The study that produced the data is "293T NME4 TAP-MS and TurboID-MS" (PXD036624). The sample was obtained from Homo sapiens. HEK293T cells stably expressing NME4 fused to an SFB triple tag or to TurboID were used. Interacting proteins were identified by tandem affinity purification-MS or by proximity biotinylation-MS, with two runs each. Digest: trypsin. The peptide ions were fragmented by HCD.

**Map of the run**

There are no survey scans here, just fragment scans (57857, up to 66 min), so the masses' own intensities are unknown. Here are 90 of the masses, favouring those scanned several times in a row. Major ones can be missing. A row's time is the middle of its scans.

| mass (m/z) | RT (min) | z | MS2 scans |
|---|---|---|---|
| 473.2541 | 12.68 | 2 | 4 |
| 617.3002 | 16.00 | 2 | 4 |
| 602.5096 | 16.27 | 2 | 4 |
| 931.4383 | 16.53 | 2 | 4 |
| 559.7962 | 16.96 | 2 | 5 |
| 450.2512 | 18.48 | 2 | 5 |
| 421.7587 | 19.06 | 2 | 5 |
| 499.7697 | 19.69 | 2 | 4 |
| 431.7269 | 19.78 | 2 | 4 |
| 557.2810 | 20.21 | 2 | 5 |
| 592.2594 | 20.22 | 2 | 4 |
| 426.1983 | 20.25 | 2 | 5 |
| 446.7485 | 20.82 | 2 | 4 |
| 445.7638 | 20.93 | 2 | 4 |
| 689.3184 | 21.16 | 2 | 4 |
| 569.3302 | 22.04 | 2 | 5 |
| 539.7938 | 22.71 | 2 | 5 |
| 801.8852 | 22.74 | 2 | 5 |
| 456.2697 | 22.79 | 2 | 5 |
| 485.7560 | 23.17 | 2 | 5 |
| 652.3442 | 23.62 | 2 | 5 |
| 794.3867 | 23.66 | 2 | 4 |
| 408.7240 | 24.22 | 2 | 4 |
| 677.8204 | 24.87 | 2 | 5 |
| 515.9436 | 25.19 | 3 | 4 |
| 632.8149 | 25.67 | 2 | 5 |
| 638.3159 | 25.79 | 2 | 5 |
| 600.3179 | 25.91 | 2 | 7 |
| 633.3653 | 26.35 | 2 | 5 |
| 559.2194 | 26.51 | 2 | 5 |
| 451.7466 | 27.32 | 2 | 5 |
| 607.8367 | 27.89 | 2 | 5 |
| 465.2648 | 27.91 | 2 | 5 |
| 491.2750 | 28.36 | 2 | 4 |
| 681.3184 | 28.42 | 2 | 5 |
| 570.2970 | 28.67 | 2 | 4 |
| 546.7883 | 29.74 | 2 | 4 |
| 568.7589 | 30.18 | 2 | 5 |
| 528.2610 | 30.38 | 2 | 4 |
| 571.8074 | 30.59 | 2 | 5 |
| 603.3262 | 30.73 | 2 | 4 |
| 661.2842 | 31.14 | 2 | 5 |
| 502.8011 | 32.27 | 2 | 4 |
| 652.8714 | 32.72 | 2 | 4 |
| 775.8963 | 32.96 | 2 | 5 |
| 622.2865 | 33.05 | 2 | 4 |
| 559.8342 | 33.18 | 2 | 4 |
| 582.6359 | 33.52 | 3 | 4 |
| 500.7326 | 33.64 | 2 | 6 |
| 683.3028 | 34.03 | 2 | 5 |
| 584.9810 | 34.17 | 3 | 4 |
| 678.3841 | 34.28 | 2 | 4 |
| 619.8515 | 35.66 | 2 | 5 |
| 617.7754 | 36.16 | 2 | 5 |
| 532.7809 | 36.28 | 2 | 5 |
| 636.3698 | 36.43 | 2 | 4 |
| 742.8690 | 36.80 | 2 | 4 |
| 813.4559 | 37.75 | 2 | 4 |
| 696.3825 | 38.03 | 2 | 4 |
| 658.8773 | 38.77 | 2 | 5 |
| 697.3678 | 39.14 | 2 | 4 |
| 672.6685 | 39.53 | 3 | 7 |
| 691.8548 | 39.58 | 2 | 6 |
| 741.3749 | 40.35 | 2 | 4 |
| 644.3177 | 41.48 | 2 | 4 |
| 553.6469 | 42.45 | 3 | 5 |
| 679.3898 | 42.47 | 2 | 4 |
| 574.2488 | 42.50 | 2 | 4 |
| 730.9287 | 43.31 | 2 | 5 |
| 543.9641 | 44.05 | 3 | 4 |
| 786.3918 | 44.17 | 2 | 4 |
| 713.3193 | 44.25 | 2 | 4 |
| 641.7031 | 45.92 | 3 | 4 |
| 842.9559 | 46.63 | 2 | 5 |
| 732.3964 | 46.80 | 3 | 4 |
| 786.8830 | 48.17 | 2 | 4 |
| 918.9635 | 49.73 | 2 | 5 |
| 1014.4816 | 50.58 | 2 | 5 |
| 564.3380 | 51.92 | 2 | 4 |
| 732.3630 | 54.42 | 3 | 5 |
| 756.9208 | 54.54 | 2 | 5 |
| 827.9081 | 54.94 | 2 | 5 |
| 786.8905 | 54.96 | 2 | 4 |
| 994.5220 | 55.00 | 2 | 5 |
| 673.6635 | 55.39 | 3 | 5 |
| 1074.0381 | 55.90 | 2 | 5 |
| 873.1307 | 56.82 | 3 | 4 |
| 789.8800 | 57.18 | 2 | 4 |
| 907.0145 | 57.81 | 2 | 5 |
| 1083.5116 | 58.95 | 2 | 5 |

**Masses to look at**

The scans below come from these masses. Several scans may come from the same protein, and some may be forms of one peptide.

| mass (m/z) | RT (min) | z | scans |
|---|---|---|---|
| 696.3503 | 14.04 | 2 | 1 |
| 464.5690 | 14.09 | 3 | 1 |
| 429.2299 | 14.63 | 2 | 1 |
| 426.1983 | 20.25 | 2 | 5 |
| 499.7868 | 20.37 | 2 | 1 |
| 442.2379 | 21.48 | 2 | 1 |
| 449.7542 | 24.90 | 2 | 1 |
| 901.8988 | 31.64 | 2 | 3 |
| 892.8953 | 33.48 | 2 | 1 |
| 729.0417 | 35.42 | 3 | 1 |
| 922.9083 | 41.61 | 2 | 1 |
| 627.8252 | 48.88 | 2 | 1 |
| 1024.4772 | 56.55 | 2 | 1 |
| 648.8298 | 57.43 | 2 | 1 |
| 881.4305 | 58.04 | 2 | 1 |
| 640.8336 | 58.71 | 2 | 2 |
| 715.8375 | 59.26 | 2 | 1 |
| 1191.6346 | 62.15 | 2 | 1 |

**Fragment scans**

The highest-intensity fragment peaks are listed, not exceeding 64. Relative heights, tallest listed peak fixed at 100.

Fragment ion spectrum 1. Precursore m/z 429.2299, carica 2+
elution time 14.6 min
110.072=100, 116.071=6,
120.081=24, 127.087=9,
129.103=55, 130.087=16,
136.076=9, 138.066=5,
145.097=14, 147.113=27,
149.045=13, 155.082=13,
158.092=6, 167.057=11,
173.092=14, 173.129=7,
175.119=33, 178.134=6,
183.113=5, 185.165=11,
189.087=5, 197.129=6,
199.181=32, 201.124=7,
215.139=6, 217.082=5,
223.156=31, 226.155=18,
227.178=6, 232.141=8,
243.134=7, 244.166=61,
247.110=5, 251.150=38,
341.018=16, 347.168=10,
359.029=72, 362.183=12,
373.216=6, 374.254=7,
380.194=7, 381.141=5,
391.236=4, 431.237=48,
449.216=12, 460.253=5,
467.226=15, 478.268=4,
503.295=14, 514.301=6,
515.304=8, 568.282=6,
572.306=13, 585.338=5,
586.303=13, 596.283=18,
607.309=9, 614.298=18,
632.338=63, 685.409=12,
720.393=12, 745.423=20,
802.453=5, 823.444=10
Putative peptide: HLESFPK
Match confidence: 99%
Other contenders: -
Source protein: Small ribosomal subunit protein mS31 (MRPS31, Q92665)
Peaks accounted for: 147.11: y_1 | 244.17: y_2 | 391.24: y_3 | 478.27: y_4 | 607.31: y_5 | 720.39: y_6 | 251.15: b_2 | 380.19: b_3 | 467.23: b_4 | 614.30: b_5 | 129.10: y_1-H2O | 130.09: y_1-NH3 | 226.16: y_2-H2O | 460.25: y_4-H2O | 362.18: b_3-H2O | 449.22: b_4-H2O | 596.28: b_5-H2O | 347.17: b_6-H2O^2 | 223.16: a_2 | 586.30: a_5 | 110.07: Imm-H | 120.08: Imm-F

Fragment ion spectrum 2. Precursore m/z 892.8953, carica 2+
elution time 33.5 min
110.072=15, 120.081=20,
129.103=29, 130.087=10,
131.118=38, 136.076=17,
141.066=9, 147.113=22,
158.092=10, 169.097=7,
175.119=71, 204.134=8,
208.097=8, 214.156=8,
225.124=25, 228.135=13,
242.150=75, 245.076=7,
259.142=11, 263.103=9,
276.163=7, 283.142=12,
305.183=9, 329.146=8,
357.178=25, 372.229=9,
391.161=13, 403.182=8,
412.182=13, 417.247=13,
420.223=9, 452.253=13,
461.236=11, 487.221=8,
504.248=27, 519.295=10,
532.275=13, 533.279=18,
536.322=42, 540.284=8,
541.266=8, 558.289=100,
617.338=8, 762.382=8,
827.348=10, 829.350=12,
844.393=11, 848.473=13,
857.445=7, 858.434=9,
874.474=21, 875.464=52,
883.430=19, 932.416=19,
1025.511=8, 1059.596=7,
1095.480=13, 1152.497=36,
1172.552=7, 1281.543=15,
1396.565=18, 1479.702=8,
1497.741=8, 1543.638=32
Putative peptide: IQFDEGYD(-h2o)NYPGQEK
Match confidence: 85%
Other contenders: none of these - 15%
Source protein: Small ribosomal subunit protein mS31 (MRPS31, Q92665)
Peaks accounted for: 147.11: y_1 | 461.24: y_4 | 558.29: y_5 | 932.42: y_8 | 1095.48: y_9 | 1152.50: y_10 | 1281.54: y_11 | 1396.57: y_12 | 1543.64: y_13 | 242.15: b_2 | 504.25: b_4 | 129.10: y_1-H2O | 130.09: y_1-NH3 | 540.28: y_5-H2O | 541.27: y_5-NH3 | 827.35: y_14-H2O^2 | 225.12: b_2-NH3 | 487.22: b_4-NH3 | 214.16: a_2 | 245.08: DE internal | 263.10: FD internal | 283.14: PGQ internal | 391.16: QFD internal | 412.18: PGQE internal | 120.08: Imm-F | 136.08: Imm-Y

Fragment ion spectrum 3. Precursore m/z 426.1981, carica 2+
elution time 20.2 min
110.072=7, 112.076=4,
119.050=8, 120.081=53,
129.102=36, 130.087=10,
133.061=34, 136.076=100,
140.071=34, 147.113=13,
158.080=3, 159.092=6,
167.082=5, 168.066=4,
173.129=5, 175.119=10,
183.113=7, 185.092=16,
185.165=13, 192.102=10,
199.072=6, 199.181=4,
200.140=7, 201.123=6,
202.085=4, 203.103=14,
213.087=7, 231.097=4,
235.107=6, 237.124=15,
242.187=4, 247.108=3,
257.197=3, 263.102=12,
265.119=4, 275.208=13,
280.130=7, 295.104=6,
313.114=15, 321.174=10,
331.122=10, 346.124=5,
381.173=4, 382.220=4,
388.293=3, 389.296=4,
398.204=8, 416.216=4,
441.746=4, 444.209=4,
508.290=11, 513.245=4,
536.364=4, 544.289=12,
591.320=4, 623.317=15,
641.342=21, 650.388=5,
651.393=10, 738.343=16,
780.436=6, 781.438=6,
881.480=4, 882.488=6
Putative peptide: ESNIQFN
Match confidence: 60%
Other contenders: none of these - 40%
Source protein: Small ribosomal subunit protein mS31 (MRPS31, Q92665), if the peptide is right
Peaks accounted for: 133.06: y_1 | 280.13: y_2 | 331.12: b_3 | 444.21: b_4 | 263.10: y_2-NH3 | 199.07: b_2-H2O | 313.11: b_3-H2O | 416.22: a_4 | 120.08: Imm-F

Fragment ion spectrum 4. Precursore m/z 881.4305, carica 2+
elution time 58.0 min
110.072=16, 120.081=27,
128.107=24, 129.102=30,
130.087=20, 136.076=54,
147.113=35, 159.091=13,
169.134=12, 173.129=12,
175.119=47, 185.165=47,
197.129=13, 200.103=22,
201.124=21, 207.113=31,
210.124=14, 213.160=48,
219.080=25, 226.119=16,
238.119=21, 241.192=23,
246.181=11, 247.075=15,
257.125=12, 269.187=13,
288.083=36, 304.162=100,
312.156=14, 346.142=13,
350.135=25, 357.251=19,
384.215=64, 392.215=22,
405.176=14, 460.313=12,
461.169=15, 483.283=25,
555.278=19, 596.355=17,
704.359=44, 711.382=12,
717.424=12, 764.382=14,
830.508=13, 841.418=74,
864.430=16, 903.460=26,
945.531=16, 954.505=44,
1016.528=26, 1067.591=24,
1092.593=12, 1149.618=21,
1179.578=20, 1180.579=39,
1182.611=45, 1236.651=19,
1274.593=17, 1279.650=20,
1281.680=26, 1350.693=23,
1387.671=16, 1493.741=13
Putative peptide: AYN(deam)MVDIIHSVVDER
Match confidence: 99%
Other contenders: -
Source protein: Propionyl-CoA carboxylase beta chain, mitochondrial (PCCB, P05166)
Peaks accounted for: 175.12: y_1 | 304.16: y_2 | 704.36: y_6 | 841.42: y_7 | 954.51: y_8 | 1067.59: y_9 | 1182.61: y_10 | 1281.68: y_11 | 764.38: y_13^2 | 350.14: b_3 | 207.11: a_2 | 346.14: N(deam)MV internal | 461.17: N(deam)MVD internal | 110.07: Imm-H | 136.08: Imm-Y

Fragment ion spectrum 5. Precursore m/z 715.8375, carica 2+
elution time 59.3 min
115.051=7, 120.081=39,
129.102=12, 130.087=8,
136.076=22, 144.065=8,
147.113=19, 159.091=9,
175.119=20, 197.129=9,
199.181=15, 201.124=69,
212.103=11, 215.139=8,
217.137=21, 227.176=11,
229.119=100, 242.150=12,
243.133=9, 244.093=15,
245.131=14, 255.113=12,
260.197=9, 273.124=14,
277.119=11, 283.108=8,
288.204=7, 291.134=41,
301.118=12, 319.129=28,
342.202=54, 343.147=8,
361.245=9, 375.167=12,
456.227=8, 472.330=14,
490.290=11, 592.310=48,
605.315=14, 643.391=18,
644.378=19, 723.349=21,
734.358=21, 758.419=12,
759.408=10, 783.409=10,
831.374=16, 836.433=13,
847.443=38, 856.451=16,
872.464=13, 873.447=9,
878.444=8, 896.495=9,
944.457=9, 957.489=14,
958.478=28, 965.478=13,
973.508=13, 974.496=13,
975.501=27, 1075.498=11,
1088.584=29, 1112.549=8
Putative peptide: (ac)-EFFEIMPNYAK
Match confidence: 80%
Other contenders: none of these - 20%
Source protein: Propionyl-CoA carboxylase beta chain, mitochondrial (PCCB, P05166), if the peptide is right
Peaks accounted for: 147.11: y_1 | 592.31: y_5 | 723.35: y_6 | 836.43: y_7 | 965.48: y_8 | 1112.55: y_9 | 319.13: b_2 | 129.10: y_1-H2O | 130.09: y_1-NH3 | 201.12: y_2-NH3 | 301.12: b_2-H2O | 144.07: a_1 | 291.13: a_2 | 343.15: MPN internal | 375.17: PNY internal | 456.23: IMPN internal | 120.08: Imm-F | 136.08: Imm-Y

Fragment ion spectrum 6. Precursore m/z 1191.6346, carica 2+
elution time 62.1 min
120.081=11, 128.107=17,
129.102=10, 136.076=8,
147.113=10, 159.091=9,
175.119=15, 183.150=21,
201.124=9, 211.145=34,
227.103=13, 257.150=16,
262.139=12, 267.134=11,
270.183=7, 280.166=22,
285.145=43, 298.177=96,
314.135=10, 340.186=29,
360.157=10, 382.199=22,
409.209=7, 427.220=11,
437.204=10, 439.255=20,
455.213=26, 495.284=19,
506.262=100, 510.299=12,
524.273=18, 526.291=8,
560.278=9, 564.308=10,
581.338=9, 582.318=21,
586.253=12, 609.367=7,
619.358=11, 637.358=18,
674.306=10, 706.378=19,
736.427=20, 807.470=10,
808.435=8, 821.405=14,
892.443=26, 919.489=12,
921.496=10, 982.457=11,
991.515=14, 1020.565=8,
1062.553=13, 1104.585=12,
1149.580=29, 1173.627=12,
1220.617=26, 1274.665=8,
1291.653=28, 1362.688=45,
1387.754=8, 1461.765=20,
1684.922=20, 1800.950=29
Putative peptide: (ac)-IEPLSPELVAAASAVADSLPFDK
Match confidence: 90%
Other contenders: -
Source protein: Small ribosomal subunit protein mS31 (MRPS31, Q92665)
Peaks accounted for: 147.11: y_1 | 262.14: y_2 | 409.21: y_3 | 506.26: y_4 | 706.38: y_6 | 821.41: y_7 | 892.44: y_8 | 991.52: y_9 | 1062.55: y_10 | 1149.58: y_11 | 1220.62: y_12 | 1291.65: y_13 | 1362.69: y_14 | 1461.77: y_15 | 1800.95: y_18 | 285.15: b_2 | 382.20: b_3 | 495.28: b_4 | 582.32: b_5 | 921.50: b_8 | 1020.57: b_9 | 129.10: y_1-H2O | 267.13: b_2-H2O | 564.31: b_5-H2O | 128.11: a_1 | 257.15: a_2 | 183.15: PL-CO internal | 201.12: LS internal | 211.15: PL internal | 227.10: EP internal | 280.17: PLS-H2O internal | 298.18: PLS internal | 314.14: SPE internal | 340.19: EPL internal | 360.16: PFD internal | 427.22: EPLS internal | 439.26: PELV internal | 524.27: PLSPE internal | 637.36: PLSPEL internal | 120.08: Imm-F

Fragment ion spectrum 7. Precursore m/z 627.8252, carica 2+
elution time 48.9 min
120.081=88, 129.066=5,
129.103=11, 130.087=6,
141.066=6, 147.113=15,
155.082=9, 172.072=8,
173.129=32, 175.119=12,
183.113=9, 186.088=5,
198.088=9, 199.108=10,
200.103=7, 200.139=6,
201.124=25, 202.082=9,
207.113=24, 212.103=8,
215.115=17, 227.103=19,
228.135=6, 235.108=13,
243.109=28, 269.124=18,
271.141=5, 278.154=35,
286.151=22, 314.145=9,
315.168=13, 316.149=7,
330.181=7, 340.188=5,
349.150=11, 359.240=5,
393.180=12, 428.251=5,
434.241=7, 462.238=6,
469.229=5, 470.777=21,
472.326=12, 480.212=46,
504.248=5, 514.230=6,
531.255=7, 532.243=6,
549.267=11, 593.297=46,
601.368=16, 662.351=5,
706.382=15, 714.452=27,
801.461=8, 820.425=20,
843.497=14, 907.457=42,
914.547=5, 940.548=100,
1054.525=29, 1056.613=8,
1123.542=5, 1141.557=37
Putative peptide: ISFSNIISDMK
Match confidence: 99%
Other contenders: -
Source protein: Small ribosomal subunit protein mS31 (MRPS31, Q92665)
Peaks accounted for: 147.11: y_1 | 278.15: y_2 | 393.18: y_3 | 480.21: y_4 | 593.30: y_5 | 706.38: y_6 | 820.43: y_7 | 907.46: y_8 | 1054.53: y_9 | 1141.56: y_10 | 201.12: b_2 | 549.27: b_5 | 662.35: b_6 | 129.10: y_1-H2O | 130.09: y_1-NH3 | 1123.54: y_10-H2O | 183.11: b_2-H2O | 330.18: b_3-H2O | 531.26: b_5-H2O | 532.24: b_5-NH3 | 173.13: a_2 | 200.14: NI-CO internal | 202.08: SN internal | 207.11: SF-CO internal | 228.14: NI internal | 235.11: SF internal | 315.17: SNI internal | 316.15: ISD internal | 349.15: FSN internal | 428.25: SNII internal | 462.24: FSNI internal | 120.08: Imm-F
Another precursor seems to contribute: AQAALAVNISAAR [z=2] - 175.12: y_1 | 200.10: b_2 | 271.14: b_3 | 801.46: y_8 | 914.55: y_9 | 1056.61: y_11

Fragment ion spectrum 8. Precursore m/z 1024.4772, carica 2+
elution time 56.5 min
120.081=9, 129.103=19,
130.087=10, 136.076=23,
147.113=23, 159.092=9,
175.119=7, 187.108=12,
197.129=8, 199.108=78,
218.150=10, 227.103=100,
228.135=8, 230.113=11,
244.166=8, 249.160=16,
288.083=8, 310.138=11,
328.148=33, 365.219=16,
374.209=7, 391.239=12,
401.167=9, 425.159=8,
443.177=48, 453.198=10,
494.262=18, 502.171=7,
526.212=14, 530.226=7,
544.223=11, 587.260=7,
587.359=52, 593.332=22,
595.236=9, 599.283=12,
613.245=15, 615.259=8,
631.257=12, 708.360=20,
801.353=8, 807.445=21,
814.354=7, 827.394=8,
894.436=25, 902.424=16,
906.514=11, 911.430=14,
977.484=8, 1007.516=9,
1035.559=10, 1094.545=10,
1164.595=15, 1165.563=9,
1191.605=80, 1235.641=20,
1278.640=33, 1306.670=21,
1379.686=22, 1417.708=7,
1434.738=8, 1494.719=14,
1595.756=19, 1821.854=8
Putative peptide: (+26)-EAPETDTSPSLWDVEFAK
Match confidence: 85%
Other contenders: none of these - 15%
Source protein: Small ribosomal subunit protein mS31 (MRPS31, Q92665)
Peaks accounted for: 147.11: y_1 | 218.15: y_2 | 365.22: y_3 | 494.26: y_4 | 593.33: y_5 | 708.36: y_6 | 894.44: y_7 | 1007.52: y_8 | 1094.55: y_9 | 1191.61: y_10 | 1278.64: y_11 | 1379.69: y_12 | 1494.72: y_13 | 1595.76: y_14 | 1821.85: y_16 | 911.43: y_16^2 | 227.10: b_2 | 453.20: b_4 | 129.10: y_1-H2O | 130.09: y_1-NH3 | 902.42: y_16-H2O^2 | 199.11: a_2 | 310.14: PET-H2O internal | 328.15: PET internal | 401.17: DTSP internal | 443.18: PETD internal | 530.23: WDVE internal | 544.22: PETDT internal | 599.28: PSLWD internal | 631.26: PETDTS internal | 120.08: Imm-F | 159.09: Imm-W

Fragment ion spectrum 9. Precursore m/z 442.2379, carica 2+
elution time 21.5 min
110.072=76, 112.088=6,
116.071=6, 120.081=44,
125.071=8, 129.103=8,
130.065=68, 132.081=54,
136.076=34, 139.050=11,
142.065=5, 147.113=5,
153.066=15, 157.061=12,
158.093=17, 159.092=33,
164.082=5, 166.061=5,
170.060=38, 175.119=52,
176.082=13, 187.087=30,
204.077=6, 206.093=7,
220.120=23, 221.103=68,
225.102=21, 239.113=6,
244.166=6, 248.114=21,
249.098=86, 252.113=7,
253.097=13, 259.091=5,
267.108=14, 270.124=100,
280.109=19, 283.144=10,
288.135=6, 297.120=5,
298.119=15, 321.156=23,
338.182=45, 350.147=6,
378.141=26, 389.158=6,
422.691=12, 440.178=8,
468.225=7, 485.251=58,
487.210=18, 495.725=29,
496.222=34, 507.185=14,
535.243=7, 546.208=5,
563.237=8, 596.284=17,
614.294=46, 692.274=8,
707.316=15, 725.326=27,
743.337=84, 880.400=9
Putative peptide: none found

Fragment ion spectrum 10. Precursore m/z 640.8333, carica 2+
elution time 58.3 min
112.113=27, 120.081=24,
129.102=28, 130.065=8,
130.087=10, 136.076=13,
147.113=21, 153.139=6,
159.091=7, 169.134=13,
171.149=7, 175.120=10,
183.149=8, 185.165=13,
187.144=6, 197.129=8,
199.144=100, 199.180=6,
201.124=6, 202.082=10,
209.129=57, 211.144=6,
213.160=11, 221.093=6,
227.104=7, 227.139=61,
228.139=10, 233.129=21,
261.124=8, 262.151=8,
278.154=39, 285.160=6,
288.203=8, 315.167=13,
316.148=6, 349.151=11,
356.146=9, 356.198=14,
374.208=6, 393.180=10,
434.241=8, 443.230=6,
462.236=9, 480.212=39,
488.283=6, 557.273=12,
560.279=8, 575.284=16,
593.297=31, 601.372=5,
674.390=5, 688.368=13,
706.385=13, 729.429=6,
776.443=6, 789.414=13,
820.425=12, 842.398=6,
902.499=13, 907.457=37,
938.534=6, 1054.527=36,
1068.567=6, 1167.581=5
Against scan 7, this peptide measures about 26.02 Da heavier. The peaks in common include scan 7's y_2, y_3, y_4, y_5, y_6, y_7, y_8 and y_9. Shifted by that mass: scan 7's b_2 to 227.14, b_5 to 575.28, b_6 to 688.37.
Putative peptide: (+26)-ISFSNIISDMK
Match confidence: 85%
Other contenders: none of these - 15%
Source protein: Small ribosomal subunit protein mS31 (MRPS31, Q92665)
Peaks accounted for: 147.11: y_1 | 278.15: y_2 | 393.18: y_3 | 480.21: y_4 | 593.30: y_5 | 706.39: y_6 | 820.43: y_7 | 907.46: y_8 | 1054.53: y_9 | 227.14: b_2 | 374.21: b_3 | 575.28: b_5 | 688.37: b_6 | 129.10: y_1-H2O | 130.09: y_1-NH3 | 261.12: y_2-NH3 | 209.13: b_2-H2O | 356.20: b_3-H2O | 443.23: b_4-H2O | 557.27: b_5-H2O | 112.11: a_1 | 199.14: a_2 | 201.12: IS internal | 202.08: SN internal | 315.17: SNI internal | 349.15: FSN internal | 462.24: FSNI internal | 120.08: Imm-F

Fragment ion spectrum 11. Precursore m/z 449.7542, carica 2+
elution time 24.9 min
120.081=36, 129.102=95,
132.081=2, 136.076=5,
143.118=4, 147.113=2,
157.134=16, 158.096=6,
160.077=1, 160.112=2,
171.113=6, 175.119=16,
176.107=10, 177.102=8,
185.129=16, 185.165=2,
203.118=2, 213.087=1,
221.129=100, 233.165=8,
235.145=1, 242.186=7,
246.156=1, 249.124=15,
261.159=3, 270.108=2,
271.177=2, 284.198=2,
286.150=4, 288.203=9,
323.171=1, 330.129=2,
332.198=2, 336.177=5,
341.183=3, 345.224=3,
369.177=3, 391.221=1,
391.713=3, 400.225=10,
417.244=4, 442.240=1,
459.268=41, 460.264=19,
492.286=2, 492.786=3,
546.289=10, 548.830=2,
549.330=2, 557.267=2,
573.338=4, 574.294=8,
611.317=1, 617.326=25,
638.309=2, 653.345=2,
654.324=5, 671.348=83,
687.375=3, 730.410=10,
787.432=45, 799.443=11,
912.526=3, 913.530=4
Putative peptide: not identified

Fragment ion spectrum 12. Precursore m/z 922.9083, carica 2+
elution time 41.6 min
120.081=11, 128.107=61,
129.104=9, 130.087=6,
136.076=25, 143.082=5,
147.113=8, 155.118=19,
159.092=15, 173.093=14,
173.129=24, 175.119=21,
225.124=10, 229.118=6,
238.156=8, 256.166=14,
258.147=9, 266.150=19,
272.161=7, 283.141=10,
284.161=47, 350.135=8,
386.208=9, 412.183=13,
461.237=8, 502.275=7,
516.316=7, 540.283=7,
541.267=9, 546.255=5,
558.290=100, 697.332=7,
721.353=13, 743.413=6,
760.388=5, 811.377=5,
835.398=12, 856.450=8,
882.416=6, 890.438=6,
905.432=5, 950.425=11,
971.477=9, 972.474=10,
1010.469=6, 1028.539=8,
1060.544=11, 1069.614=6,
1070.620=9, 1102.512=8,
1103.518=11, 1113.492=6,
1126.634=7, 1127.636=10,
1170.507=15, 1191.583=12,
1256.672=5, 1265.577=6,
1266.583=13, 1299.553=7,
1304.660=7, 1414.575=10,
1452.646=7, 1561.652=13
Against scan 2, this peptide measures about 60.03 Da heavier. Shared peaks include that scan's y_1, y_4 and y_5.
Putative peptide: (ac)-IQFDEGYDNYPGQEK
Match confidence: 80%
Other contenders: none of these - 20%
Source protein: Small ribosomal subunit protein mS31 (MRPS31, Q92665), if the peptide is right
Peaks accounted for: 147.11: y_1 | 461.24: y_4 | 558.29: y_5 | 721.35: y_6 | 835.40: y_7 | 950.43: y_8 | 1113.49: y_9 | 1170.51: y_10 | 1299.55: y_11 | 1414.58: y_12 | 1561.65: y_13 | 284.16: b_2 | 546.26: b_4 | 129.10: y_1-H2O | 130.09: y_1-NH3 | 258.15: y_2-H2O | 386.21: y_3-H2O | 540.28: y_5-H2O | 541.27: y_5-NH3 | 266.15: b_2-H2O | 128.11: a_1 | 256.17: a_2 | 283.14: PGQ internal | 350.14: EGY internal | 412.18: PGQE internal | 120.08: Imm-F | 136.08: Imm-Y

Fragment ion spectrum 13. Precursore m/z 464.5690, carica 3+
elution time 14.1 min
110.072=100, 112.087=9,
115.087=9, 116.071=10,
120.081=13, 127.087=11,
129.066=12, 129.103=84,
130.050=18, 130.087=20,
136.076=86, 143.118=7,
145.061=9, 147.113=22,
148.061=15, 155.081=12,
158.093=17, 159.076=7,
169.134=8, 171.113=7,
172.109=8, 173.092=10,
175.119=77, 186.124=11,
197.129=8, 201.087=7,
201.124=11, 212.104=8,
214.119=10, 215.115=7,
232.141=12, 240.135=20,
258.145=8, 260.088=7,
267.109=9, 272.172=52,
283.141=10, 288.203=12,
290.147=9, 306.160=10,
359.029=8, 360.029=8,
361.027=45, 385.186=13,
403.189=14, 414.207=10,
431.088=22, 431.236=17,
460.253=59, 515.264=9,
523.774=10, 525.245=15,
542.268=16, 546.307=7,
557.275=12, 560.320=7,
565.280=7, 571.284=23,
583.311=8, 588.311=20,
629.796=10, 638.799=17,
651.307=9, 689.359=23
Putative peptide: EKYPGQTQGLDR
Match confidence: 99%
Other contenders: -
Source protein: Spermatogenesis-associated protein 2 (SPATA2, Q9UM82)
Peaks accounted for: 175.12: y_1 | 290.15: y_2 | 460.25: y_4 | 588.31: y_5 | 689.36: y_6 | 258.15: b_2 | 158.09: y_1-NH3 | 571.28: y_5-NH3 | 240.14: b_2-H2O | 557.28: b_5-H2O | 283.14: PGQ internal | 112.09: Imm-R-NH3 | 136.08: Imm-Y

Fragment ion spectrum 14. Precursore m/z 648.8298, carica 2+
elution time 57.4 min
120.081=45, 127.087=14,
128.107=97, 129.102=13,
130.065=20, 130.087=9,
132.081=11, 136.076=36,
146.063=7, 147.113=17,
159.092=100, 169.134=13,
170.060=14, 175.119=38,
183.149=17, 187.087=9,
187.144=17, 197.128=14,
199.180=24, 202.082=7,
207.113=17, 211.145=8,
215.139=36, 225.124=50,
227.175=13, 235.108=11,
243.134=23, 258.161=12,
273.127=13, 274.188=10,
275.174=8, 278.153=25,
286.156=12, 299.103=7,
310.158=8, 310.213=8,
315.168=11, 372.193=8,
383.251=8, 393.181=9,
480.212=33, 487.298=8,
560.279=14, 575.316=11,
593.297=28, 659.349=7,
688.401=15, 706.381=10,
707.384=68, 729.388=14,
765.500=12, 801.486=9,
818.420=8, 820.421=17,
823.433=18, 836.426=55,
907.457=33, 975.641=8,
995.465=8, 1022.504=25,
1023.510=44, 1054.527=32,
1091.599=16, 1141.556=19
Relative to scan 7, the neutral mass is about 42.01 Da heavier. Shared peaks include scan 7's y_3, y_4, y_5, y_6, y_7, y_8, y_9 and y_10. Moved by the same mass: scan 7's b_2 to 243.13.
Putative peptide: (ac)-ISFSNIISDMK
Match confidence: 85%
Other contenders: none of these - 15%
Source protein: Small ribosomal subunit protein mS31 (MRPS31, Q92665)
Peaks accounted for: 147.11: y_1 | 278.15: y_2 | 393.18: y_3 | 480.21: y_4 | 593.30: y_5 | 706.38: y_6 | 820.42: y_7 | 907.46: y_8 | 1054.53: y_9 | 1141.56: y_10 | 243.13: b_2 | 129.10: y_1-H2O | 130.09: y_1-NH3 | 225.12: b_2-H2O | 372.19: b_3-H2O | 128.11: a_1 | 215.14: a_2 | 315.17: SNI internal | 120.08: Imm-F

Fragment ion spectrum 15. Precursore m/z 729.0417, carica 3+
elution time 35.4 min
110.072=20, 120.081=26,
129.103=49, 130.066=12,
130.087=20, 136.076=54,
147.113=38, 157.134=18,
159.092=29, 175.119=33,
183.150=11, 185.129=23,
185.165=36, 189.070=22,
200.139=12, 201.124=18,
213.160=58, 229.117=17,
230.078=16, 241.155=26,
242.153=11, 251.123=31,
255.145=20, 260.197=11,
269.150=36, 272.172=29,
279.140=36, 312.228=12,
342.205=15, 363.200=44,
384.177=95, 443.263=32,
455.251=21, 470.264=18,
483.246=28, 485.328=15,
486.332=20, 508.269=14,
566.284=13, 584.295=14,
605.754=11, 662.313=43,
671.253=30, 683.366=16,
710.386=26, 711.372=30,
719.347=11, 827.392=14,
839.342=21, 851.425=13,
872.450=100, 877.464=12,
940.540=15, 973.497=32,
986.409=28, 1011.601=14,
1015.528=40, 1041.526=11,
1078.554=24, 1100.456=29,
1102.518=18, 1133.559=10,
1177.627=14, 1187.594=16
Putative peptide: MGVSGPSGSDLWAGAAVAKPQAK
Match confidence: 90%
Other contenders: -
Source protein: PAS domain-containing serine/threonine-protein kinase (PASK, Q96RG2)
Peaks accounted for: 147.11: y_1 | 443.26: y_4 | 1011.60: y_11 | 877.46: y_18^2 | 189.07: b_2 | 129.10: y_1-H2O | 130.09: y_1-NH3 | 200.14: y_2-H2O | 201.12: y_2-NH3 | 159.09: Imm-W

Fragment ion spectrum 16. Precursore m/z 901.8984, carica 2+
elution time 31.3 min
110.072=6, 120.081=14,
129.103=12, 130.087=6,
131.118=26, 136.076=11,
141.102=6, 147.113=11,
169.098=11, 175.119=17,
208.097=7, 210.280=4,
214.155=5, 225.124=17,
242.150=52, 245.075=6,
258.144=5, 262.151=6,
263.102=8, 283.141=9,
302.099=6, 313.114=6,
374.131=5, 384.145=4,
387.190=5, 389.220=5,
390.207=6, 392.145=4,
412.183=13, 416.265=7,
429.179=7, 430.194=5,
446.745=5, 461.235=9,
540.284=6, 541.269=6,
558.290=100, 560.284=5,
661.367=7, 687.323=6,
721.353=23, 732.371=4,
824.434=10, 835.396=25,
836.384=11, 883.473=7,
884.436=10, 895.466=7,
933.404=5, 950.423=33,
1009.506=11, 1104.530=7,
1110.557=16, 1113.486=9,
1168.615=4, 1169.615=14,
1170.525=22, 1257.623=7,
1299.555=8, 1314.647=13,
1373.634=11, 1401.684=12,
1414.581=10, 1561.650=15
Against scan 2, this peptide measures about 18.01 Da heavier. Recurring here: scan 2's b_2, y_1, y_4 and y_5. Moved by the same mass: scan 2's y_8 to 950.42, y_9 to 1113.49, y_11 to 1299.56, y_12 to 1414.58, y_13 to 1561.65.
Putative peptide: IQFDEGYDNYPGQEK
Match confidence: 99%
Other contenders: -
Source protein: Small ribosomal subunit protein mS31 (MRPS31, Q92665)
Peaks accounted for: 147.11: y_1 | 461.24: y_4 | 558.29: y_5 | 721.35: y_6 | 835.40: y_7 | 950.42: y_8 | 1113.49: y_9 | 1299.56: y_11 | 1414.58: y_12 | 1561.65: y_13 | 242.15: b_2 | 389.22: b_3 | 129.10: y_1-H2O | 130.09: y_1-NH3 | 258.14: y_2-H2O | 387.19: y_3-NH3 | 540.28: y_5-H2O | 933.40: y_8-NH3 | 225.12: b_2-NH3 | 214.16: a_2 | 263.10: FD internal | 283.14: PGQ internal | 302.10: DEG internal | 392.15: FDE internal | 412.18: PGQE internal | 120.08: Imm-F | 136.08: Imm-Y

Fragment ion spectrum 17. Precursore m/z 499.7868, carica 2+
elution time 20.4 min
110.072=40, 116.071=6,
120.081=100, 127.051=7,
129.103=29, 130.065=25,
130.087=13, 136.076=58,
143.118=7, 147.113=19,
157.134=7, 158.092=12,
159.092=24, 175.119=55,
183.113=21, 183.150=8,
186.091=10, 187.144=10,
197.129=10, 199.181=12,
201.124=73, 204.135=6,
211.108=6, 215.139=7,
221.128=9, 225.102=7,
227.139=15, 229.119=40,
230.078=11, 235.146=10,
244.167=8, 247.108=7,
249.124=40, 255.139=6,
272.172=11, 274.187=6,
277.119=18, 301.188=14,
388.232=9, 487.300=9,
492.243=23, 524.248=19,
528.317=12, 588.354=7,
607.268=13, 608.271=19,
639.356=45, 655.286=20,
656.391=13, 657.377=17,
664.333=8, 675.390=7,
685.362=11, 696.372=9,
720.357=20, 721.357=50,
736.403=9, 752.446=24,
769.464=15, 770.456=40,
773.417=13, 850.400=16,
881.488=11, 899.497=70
Putative peptide: VELS(-h2o)TVNVR
Match confidence: 80%
Other contenders: VELST(-h2o)VNVR - 10%
The site of the modification is ambiguous.
Source protein: Small ribosomal subunit protein mS31 (MRPS31, Q92665)
Peaks accounted for (top candidate): 175.12: y_1 | 274.19: y_2 | 388.23: y_3 | 487.30: y_4 | 588.35: y_5 | 770.46: y_7 | 899.50: y_8 | 229.12: b_2 | 158.09: y_1-NH3 | 639.36: y_6-H2O | 752.45: y_7-H2O | 881.49: y_8-H2O | 211.11: b_2-H2O | 201.12: a_2

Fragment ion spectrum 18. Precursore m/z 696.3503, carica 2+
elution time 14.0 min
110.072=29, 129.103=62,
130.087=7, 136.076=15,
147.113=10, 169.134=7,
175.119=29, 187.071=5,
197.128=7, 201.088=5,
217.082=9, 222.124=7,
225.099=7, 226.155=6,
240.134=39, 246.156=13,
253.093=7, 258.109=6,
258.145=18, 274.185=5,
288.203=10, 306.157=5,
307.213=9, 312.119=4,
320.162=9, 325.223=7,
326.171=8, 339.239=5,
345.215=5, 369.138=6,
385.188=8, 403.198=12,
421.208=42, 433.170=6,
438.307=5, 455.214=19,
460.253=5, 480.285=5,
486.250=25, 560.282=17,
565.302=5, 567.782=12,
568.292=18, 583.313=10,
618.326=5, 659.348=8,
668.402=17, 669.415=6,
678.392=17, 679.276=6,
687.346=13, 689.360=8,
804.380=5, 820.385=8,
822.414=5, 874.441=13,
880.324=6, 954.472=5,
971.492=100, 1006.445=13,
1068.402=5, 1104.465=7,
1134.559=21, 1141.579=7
Same neutral mass as scan 13, in a different charge state and at about the same time. The peaks in common include scan 13's b_2, y_1, y_4 and y_6.
Putative peptide: EKYPGQTQGLDR
Match confidence: 99%
Other contenders: -
Source protein: Spermatogenesis-associated protein 2 (SPATA2, Q9UM82)
Peaks accounted for: 175.12: y_1 | 460.25: y_4 | 689.36: y_6 | 874.44: y_8 | 971.49: y_9 | 486.25: y_9^2 | 1134.56: y_10 | 567.78: y_10^2 | 258.15: b_2 | 421.21: b_3 | 954.47: y_9-NH3 | 240.13: b_2-H2O | 403.20: b_3-H2O | 687.35: precursor-H2O^2 | 136.08: Imm-Y
Another precursor seems to contribute: ADAEGESDLENSR [z=2] - 187.07: b_2 | 258.11: b_3 | 618.33: y_5 | 820.39: y_7 | 1006.45: y_9

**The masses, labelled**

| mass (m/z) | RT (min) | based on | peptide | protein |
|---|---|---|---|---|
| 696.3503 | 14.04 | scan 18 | EKYPGQTQGLDR | SPATA2 |
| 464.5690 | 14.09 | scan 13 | EKYPGQTQGLDR | SPATA2 |
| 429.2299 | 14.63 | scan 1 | HLESFPK | MRPS31 |
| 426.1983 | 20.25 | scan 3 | ESNIQFN (uncertain) | MRPS31, if the peptide is right |
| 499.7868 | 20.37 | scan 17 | VELS(-h2o)TVNVR (site uncertain) | MRPS31 |
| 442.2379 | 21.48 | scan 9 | unlabelled | - |
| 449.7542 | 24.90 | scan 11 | unlabelled | - |
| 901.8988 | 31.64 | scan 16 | IQFDEGYDNYPGQEK | MRPS31 |
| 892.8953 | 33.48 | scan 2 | IQFDEGYD(-h2o)NYPGQEK | MRPS31 |
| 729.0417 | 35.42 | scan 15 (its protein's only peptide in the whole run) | MGVSGPSGSDLWAGAAVAKPQAK | PASK (rests on one peptide) |
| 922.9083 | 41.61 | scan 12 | (ac)-IQFDEGYDNYPGQEK (uncertain) | MRPS31, if the peptide is right |
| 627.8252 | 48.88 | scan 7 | ISFSNIISDMK | MRPS31 |
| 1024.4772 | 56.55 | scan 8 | (+26)-EAPETDTSPSLWDVEFAK | MRPS31 |
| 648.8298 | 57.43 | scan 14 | (ac)-ISFSNIISDMK | MRPS31 |
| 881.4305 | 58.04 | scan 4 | AYN(deam)MVDIIHSVVDER | PCCB |
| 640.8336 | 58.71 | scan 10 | (+26)-ISFSNIISDMK | MRPS31 |
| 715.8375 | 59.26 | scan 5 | (ac)-EFFEIMPNYAK (uncertain) | PCCB, if the peptide is right |
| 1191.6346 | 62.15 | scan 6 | (ac)-IEPLSPELVAAASAVADSLPFDK | MRPS31 |

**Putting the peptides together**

- Scans 1, 2, 6, 7, 8, 10, 14, 16 and 17: 6 peptides of Small ribosomal subunit protein mS31 (MRPS31, Q92665). These scans cover residues 108-116, 148-170, 199-209, 226-240, 267-284 and 337-343 of its 395 residues. Scans 3 and 12 may belong here too.